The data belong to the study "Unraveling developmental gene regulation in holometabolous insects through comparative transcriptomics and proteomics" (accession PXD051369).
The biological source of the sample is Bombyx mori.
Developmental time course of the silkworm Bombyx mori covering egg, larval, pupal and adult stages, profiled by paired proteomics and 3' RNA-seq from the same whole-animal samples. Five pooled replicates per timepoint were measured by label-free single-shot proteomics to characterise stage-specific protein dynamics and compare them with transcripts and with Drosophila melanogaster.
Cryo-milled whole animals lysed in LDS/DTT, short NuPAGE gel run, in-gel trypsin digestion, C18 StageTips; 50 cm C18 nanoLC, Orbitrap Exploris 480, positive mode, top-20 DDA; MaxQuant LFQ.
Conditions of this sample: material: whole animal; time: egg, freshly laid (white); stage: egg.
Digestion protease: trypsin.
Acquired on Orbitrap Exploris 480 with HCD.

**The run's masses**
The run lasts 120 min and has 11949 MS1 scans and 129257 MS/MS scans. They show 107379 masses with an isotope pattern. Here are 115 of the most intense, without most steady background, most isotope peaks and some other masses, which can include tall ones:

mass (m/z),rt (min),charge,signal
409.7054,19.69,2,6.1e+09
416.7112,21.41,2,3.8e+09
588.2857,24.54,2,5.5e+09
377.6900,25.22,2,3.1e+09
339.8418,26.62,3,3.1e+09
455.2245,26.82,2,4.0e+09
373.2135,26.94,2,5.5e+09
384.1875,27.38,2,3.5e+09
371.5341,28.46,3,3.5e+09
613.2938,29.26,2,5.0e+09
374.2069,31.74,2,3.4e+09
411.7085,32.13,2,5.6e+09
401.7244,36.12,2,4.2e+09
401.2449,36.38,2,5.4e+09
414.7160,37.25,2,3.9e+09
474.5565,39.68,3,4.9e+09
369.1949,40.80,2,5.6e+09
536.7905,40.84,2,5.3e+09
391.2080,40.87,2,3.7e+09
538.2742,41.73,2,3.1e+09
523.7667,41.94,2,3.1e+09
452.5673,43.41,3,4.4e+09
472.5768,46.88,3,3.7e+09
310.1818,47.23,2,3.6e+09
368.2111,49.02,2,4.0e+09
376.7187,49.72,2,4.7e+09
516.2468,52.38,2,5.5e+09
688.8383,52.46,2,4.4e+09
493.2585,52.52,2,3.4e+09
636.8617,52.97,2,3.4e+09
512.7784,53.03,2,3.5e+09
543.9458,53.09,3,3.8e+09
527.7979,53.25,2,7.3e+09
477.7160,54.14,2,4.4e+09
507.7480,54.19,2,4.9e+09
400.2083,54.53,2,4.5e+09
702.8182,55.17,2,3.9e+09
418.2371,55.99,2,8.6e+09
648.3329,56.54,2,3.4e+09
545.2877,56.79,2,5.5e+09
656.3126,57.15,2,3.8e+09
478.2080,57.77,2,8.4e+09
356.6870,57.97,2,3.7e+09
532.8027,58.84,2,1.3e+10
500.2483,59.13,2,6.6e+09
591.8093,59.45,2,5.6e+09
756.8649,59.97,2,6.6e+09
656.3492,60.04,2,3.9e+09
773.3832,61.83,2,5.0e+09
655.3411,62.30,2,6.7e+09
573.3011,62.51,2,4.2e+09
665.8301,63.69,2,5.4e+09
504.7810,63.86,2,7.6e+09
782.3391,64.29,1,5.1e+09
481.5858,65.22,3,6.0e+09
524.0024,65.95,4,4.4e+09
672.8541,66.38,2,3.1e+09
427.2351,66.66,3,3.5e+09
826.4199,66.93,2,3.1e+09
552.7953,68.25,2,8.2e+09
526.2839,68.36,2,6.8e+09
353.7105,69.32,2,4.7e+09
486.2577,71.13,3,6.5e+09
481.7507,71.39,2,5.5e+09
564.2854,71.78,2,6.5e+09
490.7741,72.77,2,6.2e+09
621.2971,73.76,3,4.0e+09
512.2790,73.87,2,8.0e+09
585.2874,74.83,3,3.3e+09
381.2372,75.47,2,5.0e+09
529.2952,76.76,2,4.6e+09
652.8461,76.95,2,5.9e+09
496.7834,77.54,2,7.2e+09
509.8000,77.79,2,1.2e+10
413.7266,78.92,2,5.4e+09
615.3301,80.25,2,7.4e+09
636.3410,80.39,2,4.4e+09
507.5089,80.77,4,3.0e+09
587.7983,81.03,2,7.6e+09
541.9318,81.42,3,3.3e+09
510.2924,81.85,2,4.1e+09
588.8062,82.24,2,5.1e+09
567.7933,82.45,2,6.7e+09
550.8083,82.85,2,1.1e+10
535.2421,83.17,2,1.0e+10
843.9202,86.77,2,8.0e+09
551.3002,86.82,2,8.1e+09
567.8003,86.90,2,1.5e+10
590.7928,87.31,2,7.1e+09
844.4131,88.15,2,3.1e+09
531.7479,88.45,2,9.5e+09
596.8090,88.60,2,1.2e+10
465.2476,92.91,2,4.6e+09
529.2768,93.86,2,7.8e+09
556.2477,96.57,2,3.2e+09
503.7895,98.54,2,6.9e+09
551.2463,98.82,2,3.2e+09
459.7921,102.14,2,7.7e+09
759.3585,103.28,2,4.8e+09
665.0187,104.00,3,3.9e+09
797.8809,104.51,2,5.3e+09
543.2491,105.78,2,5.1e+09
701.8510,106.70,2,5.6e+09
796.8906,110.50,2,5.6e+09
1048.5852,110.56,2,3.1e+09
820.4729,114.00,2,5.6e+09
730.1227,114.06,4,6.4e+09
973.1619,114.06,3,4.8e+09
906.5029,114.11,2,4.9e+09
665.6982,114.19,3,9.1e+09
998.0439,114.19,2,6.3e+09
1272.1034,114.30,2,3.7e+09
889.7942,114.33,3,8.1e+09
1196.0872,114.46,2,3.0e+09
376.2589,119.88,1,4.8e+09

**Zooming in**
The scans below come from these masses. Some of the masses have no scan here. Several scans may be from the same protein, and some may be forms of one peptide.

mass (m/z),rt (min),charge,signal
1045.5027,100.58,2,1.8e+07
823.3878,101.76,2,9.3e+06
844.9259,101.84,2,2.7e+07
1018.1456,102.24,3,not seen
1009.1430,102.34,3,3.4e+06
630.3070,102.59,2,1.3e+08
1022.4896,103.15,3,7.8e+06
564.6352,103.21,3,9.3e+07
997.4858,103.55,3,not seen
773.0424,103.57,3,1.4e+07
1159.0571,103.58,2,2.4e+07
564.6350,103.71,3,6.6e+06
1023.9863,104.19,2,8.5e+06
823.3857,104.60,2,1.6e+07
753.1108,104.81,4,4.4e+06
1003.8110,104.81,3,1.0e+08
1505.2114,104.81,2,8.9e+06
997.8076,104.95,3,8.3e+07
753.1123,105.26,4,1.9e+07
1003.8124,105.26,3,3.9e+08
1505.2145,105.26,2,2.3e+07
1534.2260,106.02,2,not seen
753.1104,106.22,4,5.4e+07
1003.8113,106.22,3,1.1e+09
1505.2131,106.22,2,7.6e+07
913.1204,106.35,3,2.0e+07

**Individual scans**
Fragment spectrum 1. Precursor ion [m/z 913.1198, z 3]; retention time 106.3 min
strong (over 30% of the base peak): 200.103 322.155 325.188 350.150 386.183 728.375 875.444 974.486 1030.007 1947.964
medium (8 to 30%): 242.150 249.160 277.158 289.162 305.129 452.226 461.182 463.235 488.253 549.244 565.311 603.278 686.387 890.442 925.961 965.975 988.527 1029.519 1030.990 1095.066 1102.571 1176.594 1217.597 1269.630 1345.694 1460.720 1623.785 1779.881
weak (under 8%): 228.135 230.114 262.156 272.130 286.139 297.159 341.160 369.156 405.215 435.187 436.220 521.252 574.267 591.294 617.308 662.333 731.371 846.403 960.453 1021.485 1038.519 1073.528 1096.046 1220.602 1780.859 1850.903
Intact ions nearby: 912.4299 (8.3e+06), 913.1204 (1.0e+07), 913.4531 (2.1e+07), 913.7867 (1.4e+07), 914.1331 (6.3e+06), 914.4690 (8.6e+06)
Annotated peaks: y(2) at 289.162 | y(3) at 452.226 | y(4) at 565.311 | y(5) at 728.375 | y(6) at 875.444 | y(7) at 988.527 | y(8) at 1102.571 | y(9) at 1217.597 | y(10) at 1345.694 | y(11) at 1460.720 | y(12) at 1623.785 | y(13) at 1779.881 | y(13)(2+) at 890.442 | y(14) at 1850.903 | y(14)(2+) at 925.961 | y(15) at 1947.964 | y(15)(2+) at 974.486 | y(16)(2+) at 1038.519 | y(17)(2+) at 1095.066 | y(18)(2+) at 1176.594 | y(19)(2+) at 1269.630 | b(2) at 200.103 | b(3) at 386.183 | b(4) at 549.244 | b(5) at 662.333 | y(15)-17(2+) at 965.975 | y(16)-18(2+) at 1029.519 | y(16)-17(2+) at 1030.007 | b(3)-17 at 369.156 | a(4) at 521.252 | AK[+27.9949] internal at 228.135 | LQ internal at 242.150 | WY-28 internal at 322.155 | PAK[+27.9949] internal at 325.188 | WY internal at 350.150 | YLQ internal at 405.215 | K[+27.9949]YD internal at 435.187 | WYL internal at 463.235 | PAK[+27.9949]Y internal at 488.253 | QWYL internal at 591.294 | PAK[+27.9949]YD internal at 603.278 | PAK[+27.9949]YDK internal at 731.371
Sequence: AQWYLQPAK[+27.9949]YDKDNLFYIYNR
Confidence in the match: 90%
Protein: a variant or close relative of Low molecular mass lipoprotein 3 (LP3, Q00802)

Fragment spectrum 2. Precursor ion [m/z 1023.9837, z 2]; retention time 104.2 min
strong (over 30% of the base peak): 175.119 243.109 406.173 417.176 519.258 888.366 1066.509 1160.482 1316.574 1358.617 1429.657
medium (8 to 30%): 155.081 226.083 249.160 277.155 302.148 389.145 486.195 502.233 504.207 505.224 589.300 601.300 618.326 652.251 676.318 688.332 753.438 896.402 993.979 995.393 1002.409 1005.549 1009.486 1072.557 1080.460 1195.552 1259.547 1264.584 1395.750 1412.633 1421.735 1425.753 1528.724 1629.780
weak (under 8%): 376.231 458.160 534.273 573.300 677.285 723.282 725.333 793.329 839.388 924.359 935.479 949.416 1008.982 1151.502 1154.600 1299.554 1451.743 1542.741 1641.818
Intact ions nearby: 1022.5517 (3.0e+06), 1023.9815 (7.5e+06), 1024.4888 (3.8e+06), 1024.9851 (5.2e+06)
Annotated peaks: y(4) at 505.224 | y(8) at 888.366 | y(9) at 1002.409 | y(11) at 1160.482 | y(12) at 1259.547 | y(13) at 1316.574 | y(14) at 1429.657 | y(15) at 1528.724 | y(16) at 1641.818 | b(2) at 243.109 | b(3) at 406.173 | b(4) at 519.258 | b(5) at 618.326 | y(13)-17 at 1299.554 | y(14)-17 at 1412.633 | b(2)-17 at 226.083 | b(3)-17 at 389.145 | b(4)-17 at 502.233 | b(5)-17 at 601.300 | YL-28 internal at 249.160 | YL internal at 277.155 | PNGDHM internal at 652.251
Sequence: NQYLVLGVGTNPNGDHMAF
Confidence in the match: 90%
Protein: a variant or close relative of Low molecular mass lipoprotein 3 (LP3, Q00802)

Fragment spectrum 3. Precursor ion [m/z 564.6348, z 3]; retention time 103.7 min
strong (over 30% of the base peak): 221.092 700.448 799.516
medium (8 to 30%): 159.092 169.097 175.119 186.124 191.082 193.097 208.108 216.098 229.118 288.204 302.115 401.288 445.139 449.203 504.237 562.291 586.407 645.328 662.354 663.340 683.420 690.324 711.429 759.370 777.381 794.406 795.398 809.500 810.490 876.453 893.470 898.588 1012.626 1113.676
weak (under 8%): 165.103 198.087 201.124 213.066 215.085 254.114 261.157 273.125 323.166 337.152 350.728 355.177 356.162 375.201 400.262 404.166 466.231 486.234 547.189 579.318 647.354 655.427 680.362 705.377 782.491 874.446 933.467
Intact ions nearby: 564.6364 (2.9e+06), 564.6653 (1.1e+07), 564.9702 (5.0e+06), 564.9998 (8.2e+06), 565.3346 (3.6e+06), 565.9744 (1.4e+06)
Annotated peaks: y(2) at 261.157 | y(3) at 375.201 | y(5) at 690.324 | y(7) at 874.446 | b(5) at 705.377 | y(4)-18 at 486.234 | y(5)-17(2+) at 337.152 | b(2)-18 at 169.097 | b(3)-18 at 355.177 | W immonium at 159.092
Sequence: VSWK[+57.0215]FIALWENNK
Confidence in the match: 35%
Not ruled out: anything else 65%
Protein: a variant or close relative of Low molecular mass lipoprotein 3 (LP3, Q00802), if the peptide is right

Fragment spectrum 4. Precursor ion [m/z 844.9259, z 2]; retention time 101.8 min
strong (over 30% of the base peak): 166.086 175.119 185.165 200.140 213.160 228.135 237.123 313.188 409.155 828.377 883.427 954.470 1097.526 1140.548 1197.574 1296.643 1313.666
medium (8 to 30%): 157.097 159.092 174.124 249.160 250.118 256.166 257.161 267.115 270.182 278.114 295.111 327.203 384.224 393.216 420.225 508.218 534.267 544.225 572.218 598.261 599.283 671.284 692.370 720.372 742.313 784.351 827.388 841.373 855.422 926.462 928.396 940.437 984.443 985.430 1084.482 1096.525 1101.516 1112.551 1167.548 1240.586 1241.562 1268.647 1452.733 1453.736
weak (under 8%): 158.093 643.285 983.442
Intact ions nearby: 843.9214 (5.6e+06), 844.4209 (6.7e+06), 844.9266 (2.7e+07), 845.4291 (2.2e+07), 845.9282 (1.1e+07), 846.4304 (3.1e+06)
Annotated peaks: y(1) at 166.086 | y(2) at 237.123 | y(3) at 393.216 | b(2) at 213.160 | b(3) at 270.182 | b(7) at 720.372 | b(8) at 883.427 | b(9) at 954.470 | b(10) at 1140.548 | b(11) at 1197.574 | b(11)(2+) at 599.283 | b(12) at 1296.643 | b(13) at 1452.733 | a(2) at 185.165 | a(7) at 692.370 | a(10) at 1112.551 | a(12) at 1268.647 | GV internal at 157.097 | K[+27.9949]A-28 internal at 200.140 | K[+27.9949]A internal at 228.135 | VK[+27.9949] internal at 256.166 | GVK[+27.9949] internal at 313.188 | VK[+27.9949]A internal at 327.203 | GVK[+27.9949]A internal at 384.224 | PEHYA internal at 598.261 | W immonium at 159.092 | b(13) 13C at 1453.736
Sequence: VIGSPEHYAWGVK[+27.9949]AF
Confidence in the match: 90%
Protein: a variant or close relative of Low molecular mass lipoprotein 3 (LP3, Q00802)

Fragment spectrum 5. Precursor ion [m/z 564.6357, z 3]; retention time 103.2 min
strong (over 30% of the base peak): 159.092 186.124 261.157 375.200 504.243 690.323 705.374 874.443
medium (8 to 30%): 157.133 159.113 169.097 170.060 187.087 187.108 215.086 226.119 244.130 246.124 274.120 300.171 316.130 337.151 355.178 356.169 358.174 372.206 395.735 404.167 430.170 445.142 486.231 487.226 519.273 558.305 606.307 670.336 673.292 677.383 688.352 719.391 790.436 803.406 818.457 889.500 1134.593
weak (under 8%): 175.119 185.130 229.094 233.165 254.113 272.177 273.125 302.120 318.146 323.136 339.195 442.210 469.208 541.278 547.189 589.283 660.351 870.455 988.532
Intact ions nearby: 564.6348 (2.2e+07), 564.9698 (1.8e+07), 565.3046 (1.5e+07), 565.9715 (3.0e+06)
Annotated peaks: y(2) at 261.157 | y(3) at 375.200 | y(4) at 504.243 | y(5) at 690.323 | y(6) at 803.406 | y(7) at 874.443 | y(9) at 1134.593 | b(2) at 187.108 | b(4) at 558.305 | b(5) at 705.374 | b(6) at 818.457 | b(7) at 889.500 | y(2)-17 at 244.130 | y(3)-17 at 358.174 | y(4)-18 at 486.231 | y(5)-17 at 673.292 | y(5)-17(2+) at 337.151 | b(2)-18 at 169.097 | b(3)-18 at 355.178 | b(4)-17 at 541.278 | b(5)-17 at 688.352 | a(2) at 159.113 | a(5) at 677.383 | IA-28 internal at 157.133 | IA internal at 185.130 | NN internal at 229.094 | SW-28 internal at 246.124 | LW-28 internal at 272.177 | SW internal at 274.120 | LW internal at 300.171 | WE internal at 316.130 | WK[+57.0215] internal at 372.206 | WEN internal at 430.170 | WK[+57.0215]F internal at 519.273 | SWK[+57.0215]F internal at 606.307 | W immonium at 159.092
Sequence: VSWK[+57.0215]FIALWENNK
Confidence in the match: 70%
Not ruled out: anything else 30%
Protein: a variant or close relative of Low molecular mass lipoprotein 3 (LP3, Q00802), if the peptide is right

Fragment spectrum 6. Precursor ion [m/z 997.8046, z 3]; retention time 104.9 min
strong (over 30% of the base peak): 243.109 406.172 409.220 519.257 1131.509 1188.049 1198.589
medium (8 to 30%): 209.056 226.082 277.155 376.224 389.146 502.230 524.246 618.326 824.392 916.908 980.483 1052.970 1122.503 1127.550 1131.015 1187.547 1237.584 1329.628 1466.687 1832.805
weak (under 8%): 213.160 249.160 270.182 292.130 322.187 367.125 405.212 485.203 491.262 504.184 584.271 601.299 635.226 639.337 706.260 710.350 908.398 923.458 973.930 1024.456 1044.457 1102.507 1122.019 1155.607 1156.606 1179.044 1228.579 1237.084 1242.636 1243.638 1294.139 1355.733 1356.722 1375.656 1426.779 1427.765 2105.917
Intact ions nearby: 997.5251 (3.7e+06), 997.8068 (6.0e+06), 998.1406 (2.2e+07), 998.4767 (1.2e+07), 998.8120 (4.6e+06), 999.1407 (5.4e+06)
Relative to scan 2, this peptide measures about 944.44 Da heavier. Shared peaks include that scan's b(2), b(3), b(4) and b(5). Moved by the same mass: scan 2's y(8) to 1832.805 (y(17) here).
Annotated peaks: y(2) at 322.187 | y(3) at 409.220 | y(4) at 524.246 | y(6) at 710.350 | y(7) at 824.392 | y(8) at 923.458 | y(9) at 980.483 | y(10) at 1127.550 | y(11) at 1198.589 | y(12) at 1329.628 | y(13) at 1466.687 | y(17) at 1832.805 | y(17)(2+) at 916.908 | y(18)(2+) at 973.930 | y(19)(2+) at 1024.456 | y(20)(2+) at 1052.970 | y(21)(2+) at 1102.507 | y(22)(2+) at 1131.015 | y(23)(2+) at 1187.547 | y(24)(2+) at 1237.084 | b(2) at 243.109 | b(3) at 406.172 | b(4) at 519.257 | b(5) at 618.326 | y(17)-17(2+) at 908.398 | y(20)-17(2+) at 1044.457 | y(22)-17(2+) at 1122.503 | y(23)-17(2+) at 1179.044 | y(24)-17(2+) at 1228.579 | b(2)-17 at 226.082 | b(3)-17 at 389.146 | b(4)-17 at 502.230 | b(5)-17 at 601.299 | a(4) at 491.262 | LV internal at 213.160 | YL-28 internal at 249.160 | VLG internal at 270.182 | YL internal at 277.155 | QY internal at 292.130 | PN[-17.0265]GD internal at 367.125 | YLV internal at 376.224 | QYL internal at 405.212 | PN[-17.0265]GDH internal at 504.184 | PN[-17.0265]GDHM internal at 635.226 | y(22)(2+) 13C at 1131.509 | y(23)(2+) 13C at 1188.049 | y(24)(2+) 13C at 1237.584
Sequence: NQYLVLGVGTNPN[-17.0265]GDHMAFGVNSVDSFR
Confidence in the match: 70%
Not ruled out: anything else 30%
Protein: a variant or close relative of Low molecular mass lipoprotein 3 (LP3, Q00802), if the peptide is right

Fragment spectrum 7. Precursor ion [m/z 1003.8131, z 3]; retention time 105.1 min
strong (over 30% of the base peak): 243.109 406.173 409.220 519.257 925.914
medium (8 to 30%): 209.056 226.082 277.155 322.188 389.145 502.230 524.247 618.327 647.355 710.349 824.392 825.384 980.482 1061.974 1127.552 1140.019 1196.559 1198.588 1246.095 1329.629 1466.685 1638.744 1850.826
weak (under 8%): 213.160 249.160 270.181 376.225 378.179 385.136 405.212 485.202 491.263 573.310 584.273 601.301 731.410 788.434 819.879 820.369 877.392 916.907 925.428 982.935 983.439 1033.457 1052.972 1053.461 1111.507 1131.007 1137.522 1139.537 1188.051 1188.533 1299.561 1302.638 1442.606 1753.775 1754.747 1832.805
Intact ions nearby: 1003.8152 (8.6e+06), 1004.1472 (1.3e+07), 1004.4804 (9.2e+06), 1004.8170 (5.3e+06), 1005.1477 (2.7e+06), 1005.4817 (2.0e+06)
Against scan 2, the neutral mass is about 962.46 Da heavier. The peaks in common include scan 2's b(2), b(3), b(4) and b(5). Shifted by that mass: scan 2's y(8) to 1850.826 (y(17) here).
Annotated peaks: y(2) at 322.188 | y(3) at 409.220 | y(4) at 524.247 | y(6) at 710.349 | y(7) at 824.392 | y(9) at 980.482 | y(10) at 1127.552 | y(11) at 1198.588 | y(12) at 1329.629 | y(13) at 1466.685 | y(15) at 1638.744 | y(15)(2+) at 819.879 | y(16) at 1753.775 | y(16)(2+) at 877.392 | y(17) at 1850.826 | y(17)(2+) at 925.914 | y(18)(2+) at 982.935 | y(19)(2+) at 1033.457 | y(20)(2+) at 1061.974 | y(21)(2+) at 1111.507 | y(22)(2+) at 1140.019 | y(23)(2+) at 1196.559 | y(24)(2+) at 1246.095 | y(25)(2+) at 1302.638 | b(2) at 243.109 | b(3) at 406.173 | b(4) at 519.257 | b(5) at 618.327 | b(6) at 731.410 | b(7) at 788.434 | y(17)-18 at 1832.805 | y(17)-18(2+) at 916.907 | y(20)-18(2+) at 1052.972 | y(20)-17(2+) at 1053.461 | y(22)-18(2+) at 1131.007 | y(23)-17(2+) at 1188.051 | b(2)-17 at 226.082 | b(3)-17 at 389.145 | b(4)-17 at 502.230 | b(5)-17 at 601.301 | a(3) at 378.179 | a(4) at 491.263 | LV internal at 213.160 | YL-28 internal at 249.160 | VLG internal at 270.181 | YL internal at 277.155 | YLV internal at 376.225 | PN[+0.9840]GD internal at 385.136 | QYL internal at 405.212 | y(18)(2+) 13C at 983.439
Sequence: NQYLVLGVGTNPN[+0.9840]GDHMAFGVNSVDSFR
Confidence in the match: 98%
Protein: a variant or close relative of Low molecular mass lipoprotein 3 (LP3, Q00802)

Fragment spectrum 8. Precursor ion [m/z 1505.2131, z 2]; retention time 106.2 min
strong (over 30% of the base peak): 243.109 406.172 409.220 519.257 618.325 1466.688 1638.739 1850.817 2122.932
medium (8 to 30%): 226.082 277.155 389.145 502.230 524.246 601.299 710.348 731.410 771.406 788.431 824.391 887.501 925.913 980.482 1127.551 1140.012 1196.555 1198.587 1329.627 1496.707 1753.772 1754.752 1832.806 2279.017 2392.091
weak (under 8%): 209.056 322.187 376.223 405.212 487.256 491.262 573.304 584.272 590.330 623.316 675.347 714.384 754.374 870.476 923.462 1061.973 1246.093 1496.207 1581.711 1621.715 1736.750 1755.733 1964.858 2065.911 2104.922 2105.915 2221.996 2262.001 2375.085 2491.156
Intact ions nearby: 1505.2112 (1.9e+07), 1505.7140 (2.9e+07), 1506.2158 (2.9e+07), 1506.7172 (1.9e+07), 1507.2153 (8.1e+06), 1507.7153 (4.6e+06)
Same neutral mass as scan 7, in a different charge state. The peaks in common include scan 7's y(15), y(16), y(17), y(17)(2+), y(20)(2+), y(22)(2+), y(23)(2+) and y(24)(2+).
Annotated peaks: y(2) at 322.187 | y(3) at 409.220 | y(4) at 524.246 | y(5) at 623.316 | y(6) at 710.348 | y(7) at 824.391 | y(8) at 923.462 | y(9) at 980.482 | y(10) at 1127.551 | y(11) at 1198.587 | y(12) at 1329.627 | y(13) at 1466.688 | y(14) at 1581.711 | y(15) at 1638.739 | y(16) at 1753.772 | y(17) at 1850.817 | y(17)(2+) at 925.913 | y(18) at 1964.858 | y(19) at 2065.911 | y(20) at 2122.932 | y(20)(2+) at 1061.973 | y(21) at 2221.996 | y(22) at 2279.017 | y(22)(2+) at 1140.012 | y(23) at 2392.091 | y(23)(2+) at 1196.555 | y(24) at 2491.156 | y(24)(2+) at 1246.093 | b(2) at 243.109 | b(3) at 406.172 | b(4) at 519.257 | b(5) at 618.325 | b(6) at 731.410 | b(7) at 788.431 | b(8) at 887.501 | y(15)-17 at 1621.715 | y(16)-17 at 1736.750 | y(17)-18 at 1832.806 | y(20)-18 at 2104.922 | y(20)-17 at 2105.915 | y(22)-17 at 2262.001 | y(23)-17 at 2375.085 | b(2)-17 at 226.082 | b(3)-17 at 389.145 | b(4)-17 at 502.230 | b(5)-17 at 601.299 | b(6)-17 at 714.384 | b(7)-17 at 771.406 | b(8)-17 at 870.476 | a(4) at 491.262 | a(5) at 590.330 | parent-18(2+) at 1496.207 | parent-17(2+) at 1496.707 | YL internal at 277.155 | YLV internal at 376.223 | QYL internal at 405.212
Sequence: NQYLVLGVGTNPN[+0.9840]GDHMAFGVNSVDSFR
Confidence in the match: 99%
Protein: a variant or close relative of Low molecular mass lipoprotein 3 (LP3, Q00802)

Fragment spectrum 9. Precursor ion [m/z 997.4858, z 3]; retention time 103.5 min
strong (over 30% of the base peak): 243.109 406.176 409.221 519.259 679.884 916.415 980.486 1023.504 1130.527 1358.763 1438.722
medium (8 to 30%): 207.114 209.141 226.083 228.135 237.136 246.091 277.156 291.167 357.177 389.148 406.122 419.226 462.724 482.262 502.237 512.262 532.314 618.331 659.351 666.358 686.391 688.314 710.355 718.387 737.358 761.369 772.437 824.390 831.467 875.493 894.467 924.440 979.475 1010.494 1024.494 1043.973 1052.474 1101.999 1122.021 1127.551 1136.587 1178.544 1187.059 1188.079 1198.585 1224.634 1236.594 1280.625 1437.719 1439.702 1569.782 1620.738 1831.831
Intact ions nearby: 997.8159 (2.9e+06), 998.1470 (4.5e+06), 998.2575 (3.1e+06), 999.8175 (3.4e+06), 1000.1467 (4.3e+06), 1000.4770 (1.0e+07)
Against scan 8, the neutral mass is about 18.98 Da lighter. The peaks in common include scan 8's b(4), b(5), y(3), y(6), y(7), y(9), y(10) and y(11). Moved by the same mass, divided by the ion's charge: that scan's y(17) to 1831.831, y(17)(2+) to 916.415, y(20)(2+) to 1052.474, y(22)(2+) to 1130.527, y(23)(2+) to 1187.059.
Annotated peaks: y(3) at 409.221 | y(6) at 710.355 | y(7) at 824.390 | y(9) at 980.486 | y(10) at 1127.551 | y(11) at 1198.585 | y(15) at 1620.738 | y(17) at 1831.831 | y(17)(2+) at 916.415 | y(20)(2+) at 1052.474 | y(21)(2+) at 1101.999 | y(22)(2+) at 1130.527 | y(23)(2+) at 1187.059 | y(24)(2+) at 1236.594 | b(2) at 243.109 | b(3) at 406.176 | b(4) at 519.259 | b(5) at 618.331 | y(20)-17(2+) at 1043.973 | y(22)-17(2+) at 1122.021 | y(23)-17(2+) at 1178.544 | b(2)-17 at 226.083 | b(3)-17 at 389.148 | b(4)-17 at 502.237 | YL internal at 277.156
Sequence: NQYLVLGVGTNPNGD[-18.0106]HMAFGVNSVDSFR
Confidence in the match: 80%
Not ruled out: anything else 20%
Protein: a variant or close relative of Low molecular mass lipoprotein 3 (LP3, Q00802), if the peptide is right

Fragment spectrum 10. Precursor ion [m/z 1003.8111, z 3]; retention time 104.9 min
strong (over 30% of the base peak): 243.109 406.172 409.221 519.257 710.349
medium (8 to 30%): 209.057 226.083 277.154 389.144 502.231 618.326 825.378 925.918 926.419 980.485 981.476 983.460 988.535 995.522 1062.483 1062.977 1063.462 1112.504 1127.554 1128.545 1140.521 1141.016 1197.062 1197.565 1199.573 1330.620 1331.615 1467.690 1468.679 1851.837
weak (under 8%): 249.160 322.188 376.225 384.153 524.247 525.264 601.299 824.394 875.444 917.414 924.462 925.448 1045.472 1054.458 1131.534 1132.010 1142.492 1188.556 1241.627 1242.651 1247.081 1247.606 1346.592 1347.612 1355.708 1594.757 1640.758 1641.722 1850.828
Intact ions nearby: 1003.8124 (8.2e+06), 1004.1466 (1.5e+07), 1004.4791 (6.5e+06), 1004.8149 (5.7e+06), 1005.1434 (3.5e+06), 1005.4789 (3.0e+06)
Same neutral mass as scan 8, in a different charge state. A modification may sit on another residue here, which would move the fragments between the two sites. Shared peaks include that scan's b(4), b(5), y(2), y(3), y(4), y(6), y(17) and y(17)(2+).
Annotated peaks: y(2) at 322.188 | y(3) at 409.221 | y(4) at 524.247 | y(6) at 710.349 | y(7) at 825.378 | y(9) at 981.476 | y(10) at 1128.545 | y(11) at 1199.573 | y(12) at 1330.620 | y(13) at 1467.690 | y(17) at 1850.828 | y(17)(2+) at 925.918 | b(2) at 243.109 | b(3) at 406.172 | b(4) at 519.257 | b(5) at 618.326 | b(2)-17 at 226.083 | b(3)-17 at 389.144 | b(4)-17 at 502.231 | b(5)-17 at 601.299 | YL-28 internal at 249.160 | YL internal at 277.154 | YLV internal at 376.225 | PNGD internal at 384.153 | y(12) 13C at 1331.615 | y(17) 13C at 1851.837
Sequence: NQYLVLGVGTNPNGDHMAFGVN[+0.9840]SVDSFR
Confidence in the match: 98%
Protein: a variant or close relative of Low molecular mass lipoprotein 3 (LP3, Q00802)

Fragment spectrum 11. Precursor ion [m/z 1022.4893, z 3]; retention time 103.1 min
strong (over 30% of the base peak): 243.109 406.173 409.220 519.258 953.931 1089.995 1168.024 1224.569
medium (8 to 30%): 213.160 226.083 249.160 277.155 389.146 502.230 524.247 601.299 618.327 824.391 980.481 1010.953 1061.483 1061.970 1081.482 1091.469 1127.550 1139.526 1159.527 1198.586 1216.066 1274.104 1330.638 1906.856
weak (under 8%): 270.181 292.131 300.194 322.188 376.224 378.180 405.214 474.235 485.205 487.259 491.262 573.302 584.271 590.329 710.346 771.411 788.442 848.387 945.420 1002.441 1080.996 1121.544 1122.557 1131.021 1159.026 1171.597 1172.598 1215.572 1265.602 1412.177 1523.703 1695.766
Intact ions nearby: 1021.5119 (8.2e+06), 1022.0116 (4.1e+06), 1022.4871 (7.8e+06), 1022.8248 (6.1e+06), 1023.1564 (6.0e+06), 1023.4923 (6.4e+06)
Annotated peaks: y(2) at 322.188 | y(3) at 409.220 | y(4) at 524.247 | y(6) at 710.346 | y(7) at 824.391 | y(9) at 980.481 | y(10) at 1127.550 | y(11) at 1198.586 | y(13) at 1523.703 | y(15) at 1695.766 | y(15)(2+) at 848.387 | y(17) at 1906.856 | y(17)(2+) at 953.931 | y(18)(2+) at 1010.953 | y(19)(2+) at 1061.483 | y(20)(2+) at 1089.995 | y(21)(2+) at 1139.526 | y(22)(2+) at 1168.024 | y(23)(2+) at 1224.569 | y(24)(2+) at 1274.104 | y(25)(2+) at 1330.638 | y(26)(2+) at 1412.177 | b(2) at 243.109 | b(3) at 406.173 | b(4) at 519.258 | b(5) at 618.327 | b(7) at 788.442 | b(21)(2+) at 1121.544 | y(17)-17(2+) at 945.420 | y(18)-17(2+) at 1002.441 | y(20)-18(2+) at 1080.996 | y(20)-17(2+) at 1081.482 | y(21)-17(2+) at 1131.021 | y(22)-18(2+) at 1159.026 | y(22)-17(2+) at 1159.527 | y(23)-18(2+) at 1215.572 | y(23)-17(2+) at 1216.066 | y(24)-17(2+) at 1265.602 | b(2)-17 at 226.083 | b(3)-17 at 389.146 | b(4)-17 at 502.230 | b(5)-17 at 601.299 | b(7)-17 at 771.411 | a(3) at 378.180 | a(4) at 491.262 | a(5) at 590.329 | LV internal at 213.160 | YL-28 internal at 249.160 | VLG internal at 270.181 | YL internal at 277.155 | QY internal at 292.131 | YLV internal at 376.224 | QYL internal at 405.214
Sequence: NQYLVLGVGTNPNGDH[+57.0215]MAFGVNSVDSFR
Confidence in the match: 40%
Not ruled out: NQYLVLGVGTNPNGDHM[+57.0215]AFGVNSVDSFR 30%; anything else 30%
These differ only in where the modification sits.
Protein: a variant or close relative of Low molecular mass lipoprotein 3 (LP3, Q00802), if the peptide is right

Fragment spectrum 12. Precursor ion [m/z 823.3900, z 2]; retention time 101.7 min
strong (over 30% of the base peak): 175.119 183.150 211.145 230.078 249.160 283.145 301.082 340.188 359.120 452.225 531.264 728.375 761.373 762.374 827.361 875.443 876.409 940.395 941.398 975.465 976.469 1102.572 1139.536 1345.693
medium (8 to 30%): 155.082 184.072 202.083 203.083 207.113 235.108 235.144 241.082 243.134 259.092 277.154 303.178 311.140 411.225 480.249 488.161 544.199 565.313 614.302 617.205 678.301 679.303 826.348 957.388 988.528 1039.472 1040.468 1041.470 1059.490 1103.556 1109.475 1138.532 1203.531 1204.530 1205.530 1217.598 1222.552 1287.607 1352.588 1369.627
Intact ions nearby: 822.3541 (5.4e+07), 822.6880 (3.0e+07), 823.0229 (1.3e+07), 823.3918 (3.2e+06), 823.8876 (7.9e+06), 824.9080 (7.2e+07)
Relative to scan 1, the neutral mass is about 1091.57 Da lighter. Recurring here: that scan's y(3), y(4), y(5), y(6), y(7), y(8), y(9) and y(10).
Annotated peaks: y(1) at 175.119 | y(3) at 452.225 | y(4) at 565.313 | y(5) at 728.375 | y(6) at 875.443 | y(7) at 988.528 | y(8) at 1102.572 | y(9) at 1217.598 | y(10) at 1345.693 | b(2) at 301.082 | b(4) at 544.199 | b(10)(2+) at 679.303
Sequence: YDKDNLFYIYNR with a sodium ion in place of a proton (+21.982 Da) (unlocalised)
Confidence in the match: 90%
Protein: a variant or close relative of Low molecular mass lipoprotein 3 (LP3, Q00802)

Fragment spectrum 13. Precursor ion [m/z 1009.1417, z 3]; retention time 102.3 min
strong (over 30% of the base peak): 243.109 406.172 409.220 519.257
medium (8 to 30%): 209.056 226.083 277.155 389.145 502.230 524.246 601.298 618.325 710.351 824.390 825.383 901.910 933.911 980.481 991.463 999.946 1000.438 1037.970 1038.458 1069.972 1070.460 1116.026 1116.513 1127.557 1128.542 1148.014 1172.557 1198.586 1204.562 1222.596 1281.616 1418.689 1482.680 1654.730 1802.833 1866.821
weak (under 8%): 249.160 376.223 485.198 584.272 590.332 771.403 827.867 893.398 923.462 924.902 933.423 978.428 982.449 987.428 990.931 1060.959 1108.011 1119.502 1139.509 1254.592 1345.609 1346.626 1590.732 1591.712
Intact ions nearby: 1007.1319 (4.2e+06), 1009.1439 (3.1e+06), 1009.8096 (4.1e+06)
Against scan 7, this peptide measures about 15.99 Da heavier. The peaks in common include scan 7's b(5), y(3), y(4), y(6), y(7), y(9), y(10) and y(11). Shifted by that mass, divided by the ion's charge: scan 7's y(12) to 1345.609, y(13) to 1482.680, y(15) to 1654.730, y(15)(2+) to 827.867, y(17) to 1866.821.
Annotated peaks: y(3) at 409.220 | y(4) at 524.246 | y(6) at 710.351 | y(7) at 824.390 | y(8) at 923.462 | y(9) at 980.481 | y(10) at 1127.557 | y(11) at 1198.586 | y(12) at 1345.609 | y(13) at 1482.680 | y(15) at 1654.730 | y(15)(2+) at 827.867 | y(17) at 1866.821 | y(17)(2+) at 933.911 | y(18)(2+) at 990.931 | y(20)(2+) at 1069.972 | y(21)(2+) at 1119.502 | y(22)(2+) at 1148.014 | y(23)(2+) at 1204.562 | b(2) at 243.109 | b(3) at 406.172 | b(4) at 519.257 | b(5) at 618.325 | y(12)-64 at 1281.616 | y(13)-64 at 1418.689 | y(15)-64 at 1590.732 | y(17)-64(2+) at 901.910 | y(17)-18(2+) at 924.902 | y(20)-64(2+) at 1037.970 | y(20)-18(2+) at 1060.959 | y(22)-17(2+) at 1139.509 | y(23)-64(2+) at 1172.557 | b(2)-17 at 226.083 | b(3)-17 at 389.145 | b(4)-17 at 502.230 | b(5)-17 at 601.298 | b(7)-17 at 771.403 | a(5) at 590.332 | YL-28 internal at 249.160 | YL internal at 277.155 | YLV internal at 376.223
Sequence: NQYLVLGVGTNPN[+0.9840]GDHM[+15.9949]AFGVNSVDSFR
Confidence in the match: 95%
Protein: a variant or close relative of Low molecular mass lipoprotein 3 (LP3, Q00802)

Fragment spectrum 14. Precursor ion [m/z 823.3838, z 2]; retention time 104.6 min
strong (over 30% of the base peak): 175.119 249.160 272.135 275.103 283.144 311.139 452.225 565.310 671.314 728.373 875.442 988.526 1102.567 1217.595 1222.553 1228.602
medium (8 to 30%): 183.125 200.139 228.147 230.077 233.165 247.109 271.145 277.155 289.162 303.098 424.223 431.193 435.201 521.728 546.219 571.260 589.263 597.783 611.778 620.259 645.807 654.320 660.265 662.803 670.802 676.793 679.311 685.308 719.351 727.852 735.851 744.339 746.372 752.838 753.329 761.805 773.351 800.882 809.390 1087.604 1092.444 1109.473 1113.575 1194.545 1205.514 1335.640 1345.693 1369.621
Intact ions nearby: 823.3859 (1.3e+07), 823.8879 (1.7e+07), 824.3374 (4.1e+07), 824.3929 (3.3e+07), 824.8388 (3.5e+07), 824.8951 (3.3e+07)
The same precursor as scan 12, but 3 min later. Shared peaks include scan 12's y(3), y(4), y(5), y(6), y(7), y(8), y(9) and y(10).
Annotated peaks: y(1) at 175.119 | y(2) at 289.162 | y(3) at 452.225 | y(4) at 565.310 | y(5) at 728.373 | y(6) at 875.442 | y(7) at 988.526 | y(8) at 1102.567 | y(9) at 1217.595 | y(10) at 1345.693 | b(9) at 1194.545 | b(10)(2+) at 679.311 | y(2)-17 at 272.135 | y(3)-17 at 435.201 | b(9)-17(2+) at 589.263 | DN internal at 230.077 | YI-28 internal at 249.160 | YI internal at 277.155 | FY-28 internal at 283.144 | FY internal at 311.139 | LFY internal at 424.223
Sequence: YDKDNLFYIYNR with a sodium ion in place of a proton (+21.982 Da) (unlocalised)
Confidence in the match: 90%
Protein: a variant or close relative of Low molecular mass lipoprotein 3 (LP3, Q00802)

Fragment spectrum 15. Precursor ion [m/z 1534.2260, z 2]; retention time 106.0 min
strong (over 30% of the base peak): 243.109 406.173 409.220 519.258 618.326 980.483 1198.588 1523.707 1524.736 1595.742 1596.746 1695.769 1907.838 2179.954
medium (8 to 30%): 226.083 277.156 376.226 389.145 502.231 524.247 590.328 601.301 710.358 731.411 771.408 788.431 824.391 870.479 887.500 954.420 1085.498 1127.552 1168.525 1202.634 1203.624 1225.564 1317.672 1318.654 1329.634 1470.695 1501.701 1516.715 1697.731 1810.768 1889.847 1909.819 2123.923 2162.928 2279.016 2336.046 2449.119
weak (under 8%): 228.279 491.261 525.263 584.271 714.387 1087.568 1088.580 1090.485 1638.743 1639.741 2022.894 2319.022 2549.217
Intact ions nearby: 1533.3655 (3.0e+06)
Annotated peaks: nothing assigned
Sequence: unidentified

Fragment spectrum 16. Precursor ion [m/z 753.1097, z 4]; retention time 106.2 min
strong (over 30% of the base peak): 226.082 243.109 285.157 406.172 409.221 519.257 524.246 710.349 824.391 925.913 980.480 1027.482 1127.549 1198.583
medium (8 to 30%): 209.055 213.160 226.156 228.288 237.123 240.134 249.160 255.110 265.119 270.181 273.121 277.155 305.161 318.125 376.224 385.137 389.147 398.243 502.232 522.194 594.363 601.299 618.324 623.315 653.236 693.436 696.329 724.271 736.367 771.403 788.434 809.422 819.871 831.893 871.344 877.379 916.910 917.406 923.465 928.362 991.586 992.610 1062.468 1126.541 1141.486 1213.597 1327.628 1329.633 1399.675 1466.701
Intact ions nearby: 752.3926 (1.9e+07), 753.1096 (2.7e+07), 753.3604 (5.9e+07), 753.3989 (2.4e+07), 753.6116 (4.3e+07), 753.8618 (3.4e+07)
The same neutral mass as scan 10, at another charge. A modification may sit on another residue here, which would move the fragments between the two sites. The peaks in common include scan 10's b(2), b(3), b(4), b(5), y(3), y(4), y(6) and y(17)(2+).
Annotated peaks: y(3) at 409.221 | y(4) at 524.246 | y(5) at 623.315 | y(6) at 710.349 | y(7) at 824.391 | y(8) at 923.465 | y(9) at 980.480 | y(10) at 1127.549 | y(11) at 1198.583 | y(12) at 1329.633 | y(13) at 1466.701 | y(15)(2+) at 819.871 | y(16)(2+) at 877.379 | y(17)(2+) at 925.913 | b(2) at 243.109 | b(3) at 406.172 | b(4) at 519.257 | b(5) at 618.324 | b(7) at 788.434 | y(2)-17 at 305.161 | y(17)-18(2+) at 916.910 | y(17)-17(2+) at 917.406 | b(2)-17 at 226.082 | b(3)-17 at 389.147 | b(4)-17 at 502.232 | b(5)-17 at 601.299 | b(7)-17 at 771.403 | b(16)-18(2+) at 831.893 | LV internal at 213.160 | YL-28 internal at 249.160 | GTN-18 internal at 255.110 | VLG internal at 270.181 | GTN internal at 273.121 | YL internal at 277.155 | YLV internal at 376.224 | PN[+0.9840]GD internal at 385.137 | PN[+0.9840]GDH internal at 522.194 | PN[+0.9840]GDHM internal at 653.236
Sequence: NQYLVLGVGTNPN[+0.9840]GDHMAFGVNSVDSFR
Confidence in the match: 98%
Protein: a variant or close relative of Low molecular mass lipoprotein 3 (LP3, Q00802)

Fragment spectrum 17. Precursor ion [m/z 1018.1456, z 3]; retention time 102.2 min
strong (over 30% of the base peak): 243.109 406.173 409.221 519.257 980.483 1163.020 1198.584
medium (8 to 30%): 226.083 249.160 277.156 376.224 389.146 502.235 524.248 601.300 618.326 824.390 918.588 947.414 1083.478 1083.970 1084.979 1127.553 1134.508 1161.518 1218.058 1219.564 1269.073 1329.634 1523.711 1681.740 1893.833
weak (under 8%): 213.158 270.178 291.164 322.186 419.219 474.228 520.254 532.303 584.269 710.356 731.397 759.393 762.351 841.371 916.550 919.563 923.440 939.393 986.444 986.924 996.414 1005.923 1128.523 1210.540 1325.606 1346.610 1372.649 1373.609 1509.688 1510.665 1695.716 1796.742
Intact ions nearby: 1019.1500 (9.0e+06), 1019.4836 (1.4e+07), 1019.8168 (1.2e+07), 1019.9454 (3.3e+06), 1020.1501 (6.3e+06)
Annotated peaks: nothing assigned
Sequence: no confident match

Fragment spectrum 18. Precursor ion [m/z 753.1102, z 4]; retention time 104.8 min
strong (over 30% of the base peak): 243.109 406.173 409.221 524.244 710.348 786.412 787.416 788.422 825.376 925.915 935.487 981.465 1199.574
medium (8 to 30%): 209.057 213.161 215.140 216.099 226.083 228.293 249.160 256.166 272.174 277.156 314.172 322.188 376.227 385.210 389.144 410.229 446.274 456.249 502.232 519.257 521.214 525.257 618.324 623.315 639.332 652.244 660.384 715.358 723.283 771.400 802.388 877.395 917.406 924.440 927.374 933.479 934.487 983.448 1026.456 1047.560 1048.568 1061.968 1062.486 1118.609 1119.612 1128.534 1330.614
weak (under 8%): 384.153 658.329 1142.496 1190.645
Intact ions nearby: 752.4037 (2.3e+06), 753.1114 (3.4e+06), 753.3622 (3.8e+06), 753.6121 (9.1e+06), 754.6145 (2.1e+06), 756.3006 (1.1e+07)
The same neutral mass as scan 8, in a different charge state. A modification may sit on another residue here, which would move the fragments between the two sites. The peaks in common include scan 8's b(5), y(2), y(3), y(4), y(5), y(6), y(17)(2+) and y(20)(2+).
Annotated peaks: y(2) at 322.188 | y(3) at 409.221 | y(4) at 524.244 | y(5) at 623.315 | y(6) at 710.348 | y(7) at 825.376 | y(8) at 924.440 | y(9) at 981.465 | y(10) at 1128.534 | y(11) at 1199.574 | y(12) at 1330.614 | y(17)(2+) at 925.915 | y(20)(2+) at 1061.968 | b(2) at 243.109 | b(3) at 406.173 | b(4) at 519.257 | b(5) at 618.324 | y(17)-17(2+) at 917.406 | b(2)-17 at 226.083 | b(3)-17 at 389.144 | b(4)-17 at 502.232 | b(7)-17 at 771.400 | LV internal at 213.161 | TN internal at 216.099 | YL-28 internal at 249.160 | YL internal at 277.156 | YLV internal at 376.227 | PNGD internal at 384.153 | PNGDH internal at 521.214
Sequence: NQYLVLGVGTNPNGDHMAFGVN[+0.9840]SVDSFR
Confidence in the match: 99%
Protein: a variant or close relative of Low molecular mass lipoprotein 3 (LP3, Q00802)

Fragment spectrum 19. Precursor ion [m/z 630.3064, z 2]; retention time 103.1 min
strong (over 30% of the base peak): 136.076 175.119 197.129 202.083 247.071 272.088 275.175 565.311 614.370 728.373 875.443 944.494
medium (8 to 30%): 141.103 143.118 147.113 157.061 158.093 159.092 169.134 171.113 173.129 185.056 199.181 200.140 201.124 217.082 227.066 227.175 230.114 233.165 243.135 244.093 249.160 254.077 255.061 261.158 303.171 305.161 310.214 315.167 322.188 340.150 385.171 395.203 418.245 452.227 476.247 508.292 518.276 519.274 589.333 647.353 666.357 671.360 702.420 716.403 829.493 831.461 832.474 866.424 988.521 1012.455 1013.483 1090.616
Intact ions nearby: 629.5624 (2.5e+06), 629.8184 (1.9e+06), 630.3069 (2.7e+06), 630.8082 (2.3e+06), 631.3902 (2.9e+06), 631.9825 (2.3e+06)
Relative to scan 14, the neutral mass is about 386.15 Da lighter. The peaks in common include scan 14's y(1), y(3), y(4), y(5), y(6) and y(7).
Annotated peaks: y(1) at 175.119 | y(3) at 452.227 | y(4) at 565.311 | y(5) at 728.373 | y(6) at 875.443 | y(7) at 988.521 | b(2) at 272.088 | b(3) at 385.171 | y(1)-17 at 158.093 | b(2)-18 at 254.077 | b(2)-17 at 255.061 | a(2) at 244.093 | Y immonium at 136.076
Sequence: [+42.0106]-DNLFYIYNR
Confidence in the match: 70%
Not ruled out: anything else 30%
Protein: a variant or close relative of Low molecular mass lipoprotein 3 (LP3, Q00802), if the peptide is right

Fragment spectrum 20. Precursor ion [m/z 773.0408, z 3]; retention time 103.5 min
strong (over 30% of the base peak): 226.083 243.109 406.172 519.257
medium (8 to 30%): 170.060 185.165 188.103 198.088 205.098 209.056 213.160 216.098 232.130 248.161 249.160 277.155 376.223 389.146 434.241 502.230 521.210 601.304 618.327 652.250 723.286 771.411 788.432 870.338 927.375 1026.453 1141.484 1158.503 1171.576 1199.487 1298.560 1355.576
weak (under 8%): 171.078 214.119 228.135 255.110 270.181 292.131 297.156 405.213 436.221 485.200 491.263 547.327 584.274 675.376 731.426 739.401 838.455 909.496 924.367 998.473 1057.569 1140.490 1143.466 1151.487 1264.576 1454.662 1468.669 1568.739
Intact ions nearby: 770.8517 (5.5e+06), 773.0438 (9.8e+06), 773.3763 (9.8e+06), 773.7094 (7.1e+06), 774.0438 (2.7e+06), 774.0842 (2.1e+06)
Compared with scan 2, this peptide measures about 270.15 Da heavier. The peaks in common include scan 2's b(2), b(3), b(4) and b(5). Shifted by that mass: scan 2's y(8) to 1158.503 (y(11) here).
Annotated peaks: y(2) at 232.130 | y(4) at 436.221 | y(11) at 1158.503 | b(2) at 243.109 | b(3) at 406.172 | b(4) at 519.257 | b(5) at 618.327 | b(7) at 788.432 | y(2)-18 at 214.119 | y(11)-18 at 1140.490 | y(11)-17 at 1141.484 | y(13)-18 at 1355.576 | b(2)-17 at 226.083 | b(3)-17 at 389.146 | b(4)-17 at 502.230 | b(5)-17 at 601.304 | b(7)-17 at 771.411 | a(4) at 491.263 | LV-28 internal at 185.165 | TN-28 internal at 188.103 | TN-18 internal at 198.088 | FG internal at 205.098 | LV internal at 213.160 | TN internal at 216.098 | YL-28 internal at 249.160 | VLG internal at 270.181 | YL internal at 277.155 | QY internal at 292.131 | YLV internal at 376.223 | QYL internal at 405.213 | PNGDH internal at 521.210 | PNGDHM internal at 652.250
Sequence: NQYLVLGVGTNPNGDHMAFGVN
Confidence in the match: 90%
Protein: a variant or close relative of Low molecular mass lipoprotein 3 (LP3, Q00802)

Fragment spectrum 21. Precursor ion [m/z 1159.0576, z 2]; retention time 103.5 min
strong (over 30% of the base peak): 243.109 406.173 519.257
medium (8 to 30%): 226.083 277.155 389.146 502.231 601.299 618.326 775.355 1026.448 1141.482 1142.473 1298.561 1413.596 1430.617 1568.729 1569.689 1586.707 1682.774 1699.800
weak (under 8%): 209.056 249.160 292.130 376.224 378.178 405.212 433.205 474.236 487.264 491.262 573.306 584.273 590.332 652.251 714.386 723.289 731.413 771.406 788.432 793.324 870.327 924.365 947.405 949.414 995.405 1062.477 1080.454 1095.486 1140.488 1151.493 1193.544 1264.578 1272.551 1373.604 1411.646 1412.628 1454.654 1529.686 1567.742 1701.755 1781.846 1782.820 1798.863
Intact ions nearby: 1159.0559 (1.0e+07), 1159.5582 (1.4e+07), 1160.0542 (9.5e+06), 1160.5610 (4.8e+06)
Same neutral mass as scan 20, at another charge and at about the same time. Shared peaks include scan 20's b(2), b(3), b(4), b(5) and b(7).
Annotated peaks: y(7) at 775.355 | y(9) at 947.405 | y(12) at 1272.551 | y(13) at 1373.604 | y(14) at 1430.617 | y(15) at 1529.686 | y(16) at 1586.707 | y(17) at 1699.800 | y(18) at 1798.863 | b(2) at 243.109 | b(3) at 406.173 | b(4) at 519.257 | b(5) at 618.326 | b(6) at 731.413 | b(7) at 788.432 | y(11)-18 at 1140.488 | y(11)-17 at 1141.482 | y(14)-17 at 1413.596 | y(16)-17 at 1569.689 | y(17)-17 at 1682.774 | y(18)-17 at 1781.846 | b(2)-17 at 226.083 | b(3)-17 at 389.146 | b(4)-17 at 502.231 | b(5)-17 at 601.299 | b(6)-17 at 714.386 | b(7)-17 at 771.406 | a(3) at 378.178 | a(4) at 491.262 | a(5) at 590.332 | YL-28 internal at 249.160 | YL internal at 277.155 | QY internal at 292.130 | YLV internal at 376.224 | QYL internal at 405.212 | PNGDHM internal at 652.251
Sequence: NQYLVLGVGTNPNGDHMAFGVN
Confidence in the match: 99%
Protein: a variant or close relative of Low molecular mass lipoprotein 3 (LP3, Q00802)

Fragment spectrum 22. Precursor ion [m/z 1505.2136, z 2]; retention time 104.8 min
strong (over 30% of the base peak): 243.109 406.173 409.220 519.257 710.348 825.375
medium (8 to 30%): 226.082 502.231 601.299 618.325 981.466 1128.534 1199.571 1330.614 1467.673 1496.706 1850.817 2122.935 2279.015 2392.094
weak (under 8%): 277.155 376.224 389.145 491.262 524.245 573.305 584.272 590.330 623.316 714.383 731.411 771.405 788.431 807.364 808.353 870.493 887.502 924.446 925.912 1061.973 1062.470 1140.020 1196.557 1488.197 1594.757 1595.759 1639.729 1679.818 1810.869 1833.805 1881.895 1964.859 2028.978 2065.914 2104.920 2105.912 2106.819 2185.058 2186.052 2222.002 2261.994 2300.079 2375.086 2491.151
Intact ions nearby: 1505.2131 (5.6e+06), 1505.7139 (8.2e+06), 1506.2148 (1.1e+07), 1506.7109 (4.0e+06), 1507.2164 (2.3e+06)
The same neutral mass as scan 18, in a different charge state and at about the same time. Shared peaks include scan 18's y(7), y(8), y(9), y(10), y(11), y(12), y(17)(2+) and y(20)(2+).
Annotated peaks: y(3) at 409.220 | y(4) at 524.245 | y(5) at 623.316 | y(6) at 710.348 | y(7) at 825.375 | y(8) at 924.446 | y(9) at 981.466 | y(10) at 1128.534 | y(11) at 1199.571 | y(12) at 1330.614 | y(13) at 1467.673 | y(15) at 1639.729 | y(17) at 1850.817 | y(17)(2+) at 925.912 | y(18) at 1964.859 | y(19) at 2065.914 | y(20) at 2122.935 | y(20)(2+) at 1061.973 | y(21) at 2222.002 | y(22) at 2279.015 | y(22)(2+) at 1140.020 | y(23) at 2392.094 | y(23)(2+) at 1196.557 | b(2) at 243.109 | b(3) at 406.173 | b(4) at 519.257 | b(5) at 618.325 | b(6) at 731.411 | b(7) at 788.431 | b(8) at 887.502 | b(16) at 1679.818 | b(17) at 1810.869 | b(18) at 1881.895 | b(19) at 2028.978 | b(21) at 2185.058 | b(22) at 2300.079 | y(7)-18 at 807.364 | y(7)-17 at 808.353 | y(17)-17 at 1833.805 | y(20)-18 at 2104.920 | y(20)-17 at 2105.912 | y(22)-17 at 2261.994 | y(23)-17 at 2375.086 | b(2)-17 at 226.082 | b(3)-17 at 389.145 | b(4)-17 at 502.231 | b(5)-17 at 601.299 | b(6)-17 at 714.383 | b(7)-17 at 771.405 | a(4) at 491.262 | a(5) at 590.330 | parent-17(2+) at 1496.706 | YL internal at 277.155 | YLV internal at 376.224 | y(20)(2+) 13C at 1062.470 | b(21) 13C at 2186.052
Sequence: NQYLVLGVGTNPNGDHMAFGVN[+0.9840]SVDSFR
Confidence in the match: 99%
Protein: a variant or close relative of Low molecular mass lipoprotein 3 (LP3, Q00802)

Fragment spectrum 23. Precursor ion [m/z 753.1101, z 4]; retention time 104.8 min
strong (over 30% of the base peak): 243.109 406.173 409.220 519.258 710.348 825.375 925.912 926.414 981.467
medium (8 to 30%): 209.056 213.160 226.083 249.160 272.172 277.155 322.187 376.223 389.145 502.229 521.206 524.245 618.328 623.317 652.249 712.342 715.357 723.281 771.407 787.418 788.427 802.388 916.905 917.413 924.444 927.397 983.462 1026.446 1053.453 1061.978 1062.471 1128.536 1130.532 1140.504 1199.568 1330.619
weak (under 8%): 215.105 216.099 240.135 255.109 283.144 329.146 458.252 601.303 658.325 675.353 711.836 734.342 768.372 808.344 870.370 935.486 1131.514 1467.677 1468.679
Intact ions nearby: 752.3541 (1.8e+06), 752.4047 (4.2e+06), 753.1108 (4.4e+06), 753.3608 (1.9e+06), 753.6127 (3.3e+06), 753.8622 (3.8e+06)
Same neutral mass as scan 10, at another charge and at about the same time. Recurring here: that scan's y(6), y(7), y(9), y(10), y(11), y(12), y(13) and y(17)(2+).
Annotated peaks: y(2) at 322.187 | y(3) at 409.220 | y(4) at 524.245 | y(5) at 623.317 | y(6) at 710.348 | y(7) at 825.375 | y(8) at 924.444 | y(9) at 981.467 | y(10) at 1128.536 | y(11) at 1199.568 | y(12) at 1330.619 | y(13) at 1467.677 | y(13)(2+) at 734.342 | y(17)(2+) at 925.912 | y(20)(2+) at 1061.978 | b(2) at 243.109 | b(3) at 406.173 | b(4) at 519.258 | b(5) at 618.328 | b(7) at 788.427 | y(7)-17 at 808.344 | y(17)-18(2+) at 916.905 | y(20)-17(2+) at 1053.453 | b(2)-17 at 226.083 | b(3)-17 at 389.145 | b(4)-17 at 502.229 | b(5)-17 at 601.303 | b(7)-17 at 771.407 | LV internal at 213.160 | VN[+0.9840] internal at 215.105 | TN internal at 216.099 | YL-28 internal at 249.160 | YL internal at 277.155 | YLV internal at 376.223 | PNGDHM internal at 652.249 | y(17)(2+) 13C at 926.414 | y(20)(2+) 13C at 1062.471 | y(13) 13C at 1468.679
Sequence: NQYLVLGVGTNPNGDHMAFGVN[+0.9840]SVDSFR
Confidence in the match: 99%
Protein: a variant or close relative of Low molecular mass lipoprotein 3 (LP3, Q00802)

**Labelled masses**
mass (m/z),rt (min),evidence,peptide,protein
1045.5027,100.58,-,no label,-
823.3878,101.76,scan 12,YDKDNLFYIYNR with a sodium ion in place of a proton (+21.982 Da); the site is not settled,a variant or close relative of LP3
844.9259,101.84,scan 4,VIGSPEHYAWGVK[+27.9949]AF,a variant or close relative of LP3
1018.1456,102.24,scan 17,no label,-
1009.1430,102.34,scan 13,NQYLVLGVGTNPN[+0.9840]GDHM[+15.9949]AFGVNSVDSFR,a variant or close relative of LP3
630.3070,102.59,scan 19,[+42.0106]-DNLFYIYNR (uncertain),"a variant or close relative of LP3, if the peptide is right"
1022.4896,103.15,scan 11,NQYLVLGVGTNPNGDH[+57.0215]MAFGVNSVDSFR (only a guess),"a variant or close relative of LP3, if the peptide is right"
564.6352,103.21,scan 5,VSWK[+57.0215]FIALWENNK (uncertain),"a variant or close relative of LP3, if the peptide is right"
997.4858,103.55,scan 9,NQYLVLGVGTNPNGD[-18.0106]HMAFGVNSVDSFR (uncertain),"a variant or close relative of LP3, if the peptide is right"
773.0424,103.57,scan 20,NQYLVLGVGTNPNGDHMAFGVN,a variant or close relative of LP3
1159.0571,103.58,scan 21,NQYLVLGVGTNPNGDHMAFGVN,a variant or close relative of LP3
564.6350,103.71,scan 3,VSWK[+57.0215]FIALWENNK (only a guess),"a variant or close relative of LP3, if the peptide is right"
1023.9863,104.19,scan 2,NQYLVLGVGTNPNGDHMAF,a variant or close relative of LP3
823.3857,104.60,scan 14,"YDKDNLFYIYNR and a sodium ion in place of a proton (+21.982 Da), position not fixed by the fragments",a variant or close relative of LP3
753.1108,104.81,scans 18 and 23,NQYLVLGVGTNPNGDHMAFGVN[+0.9840]SVDSFR,a variant or close relative of LP3
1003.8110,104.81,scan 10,NQYLVLGVGTNPNGDHMAFGVN[+0.9840]SVDSFR,a variant or close relative of LP3
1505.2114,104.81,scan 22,NQYLVLGVGTNPNGDHMAFGVN[+0.9840]SVDSFR,a variant or close relative of LP3
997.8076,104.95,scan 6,NQYLVLGVGTNPN[-17.0265]GDHMAFGVNSVDSFR (uncertain),"a variant or close relative of LP3, if the peptide is right"
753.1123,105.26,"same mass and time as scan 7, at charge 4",NQYLVLGVGTNPN[+0.9840]GDHMAFGVNSVDSFR,a variant or close relative of LP3
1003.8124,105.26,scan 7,NQYLVLGVGTNPN[+0.9840]GDHMAFGVNSVDSFR,a variant or close relative of LP3
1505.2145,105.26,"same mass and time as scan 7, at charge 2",NQYLVLGVGTNPN[+0.9840]GDHMAFGVNSVDSFR,a variant or close relative of LP3
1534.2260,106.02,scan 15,no label,-
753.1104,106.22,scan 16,NQYLVLGVGTNPN[+0.9840]GDHMAFGVNSVDSFR,a variant or close relative of LP3
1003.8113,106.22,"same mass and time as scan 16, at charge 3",NQYLVLGVGTNPN[+0.9840]GDHMAFGVNSVDSFR,a variant or close relative of LP3
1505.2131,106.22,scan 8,NQYLVLGVGTNPN[+0.9840]GDHMAFGVNSVDSFR,a variant or close relative of LP3
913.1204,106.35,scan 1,AQWYLQPAK[+27.9949]YDKDNLFYIYNR,a variant or close relative of LP3

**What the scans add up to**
- Scans 1, 2, 4, 7, 8, 10, 12, 13, 14, 16, 18, 20, 21, 22 and 23: 6 peptides of Low molecular mass lipoprotein 3 (LP3, Q00802) or of its close relatives. Scans 3, 5, 6, 9, 11 and 19 may belong here too.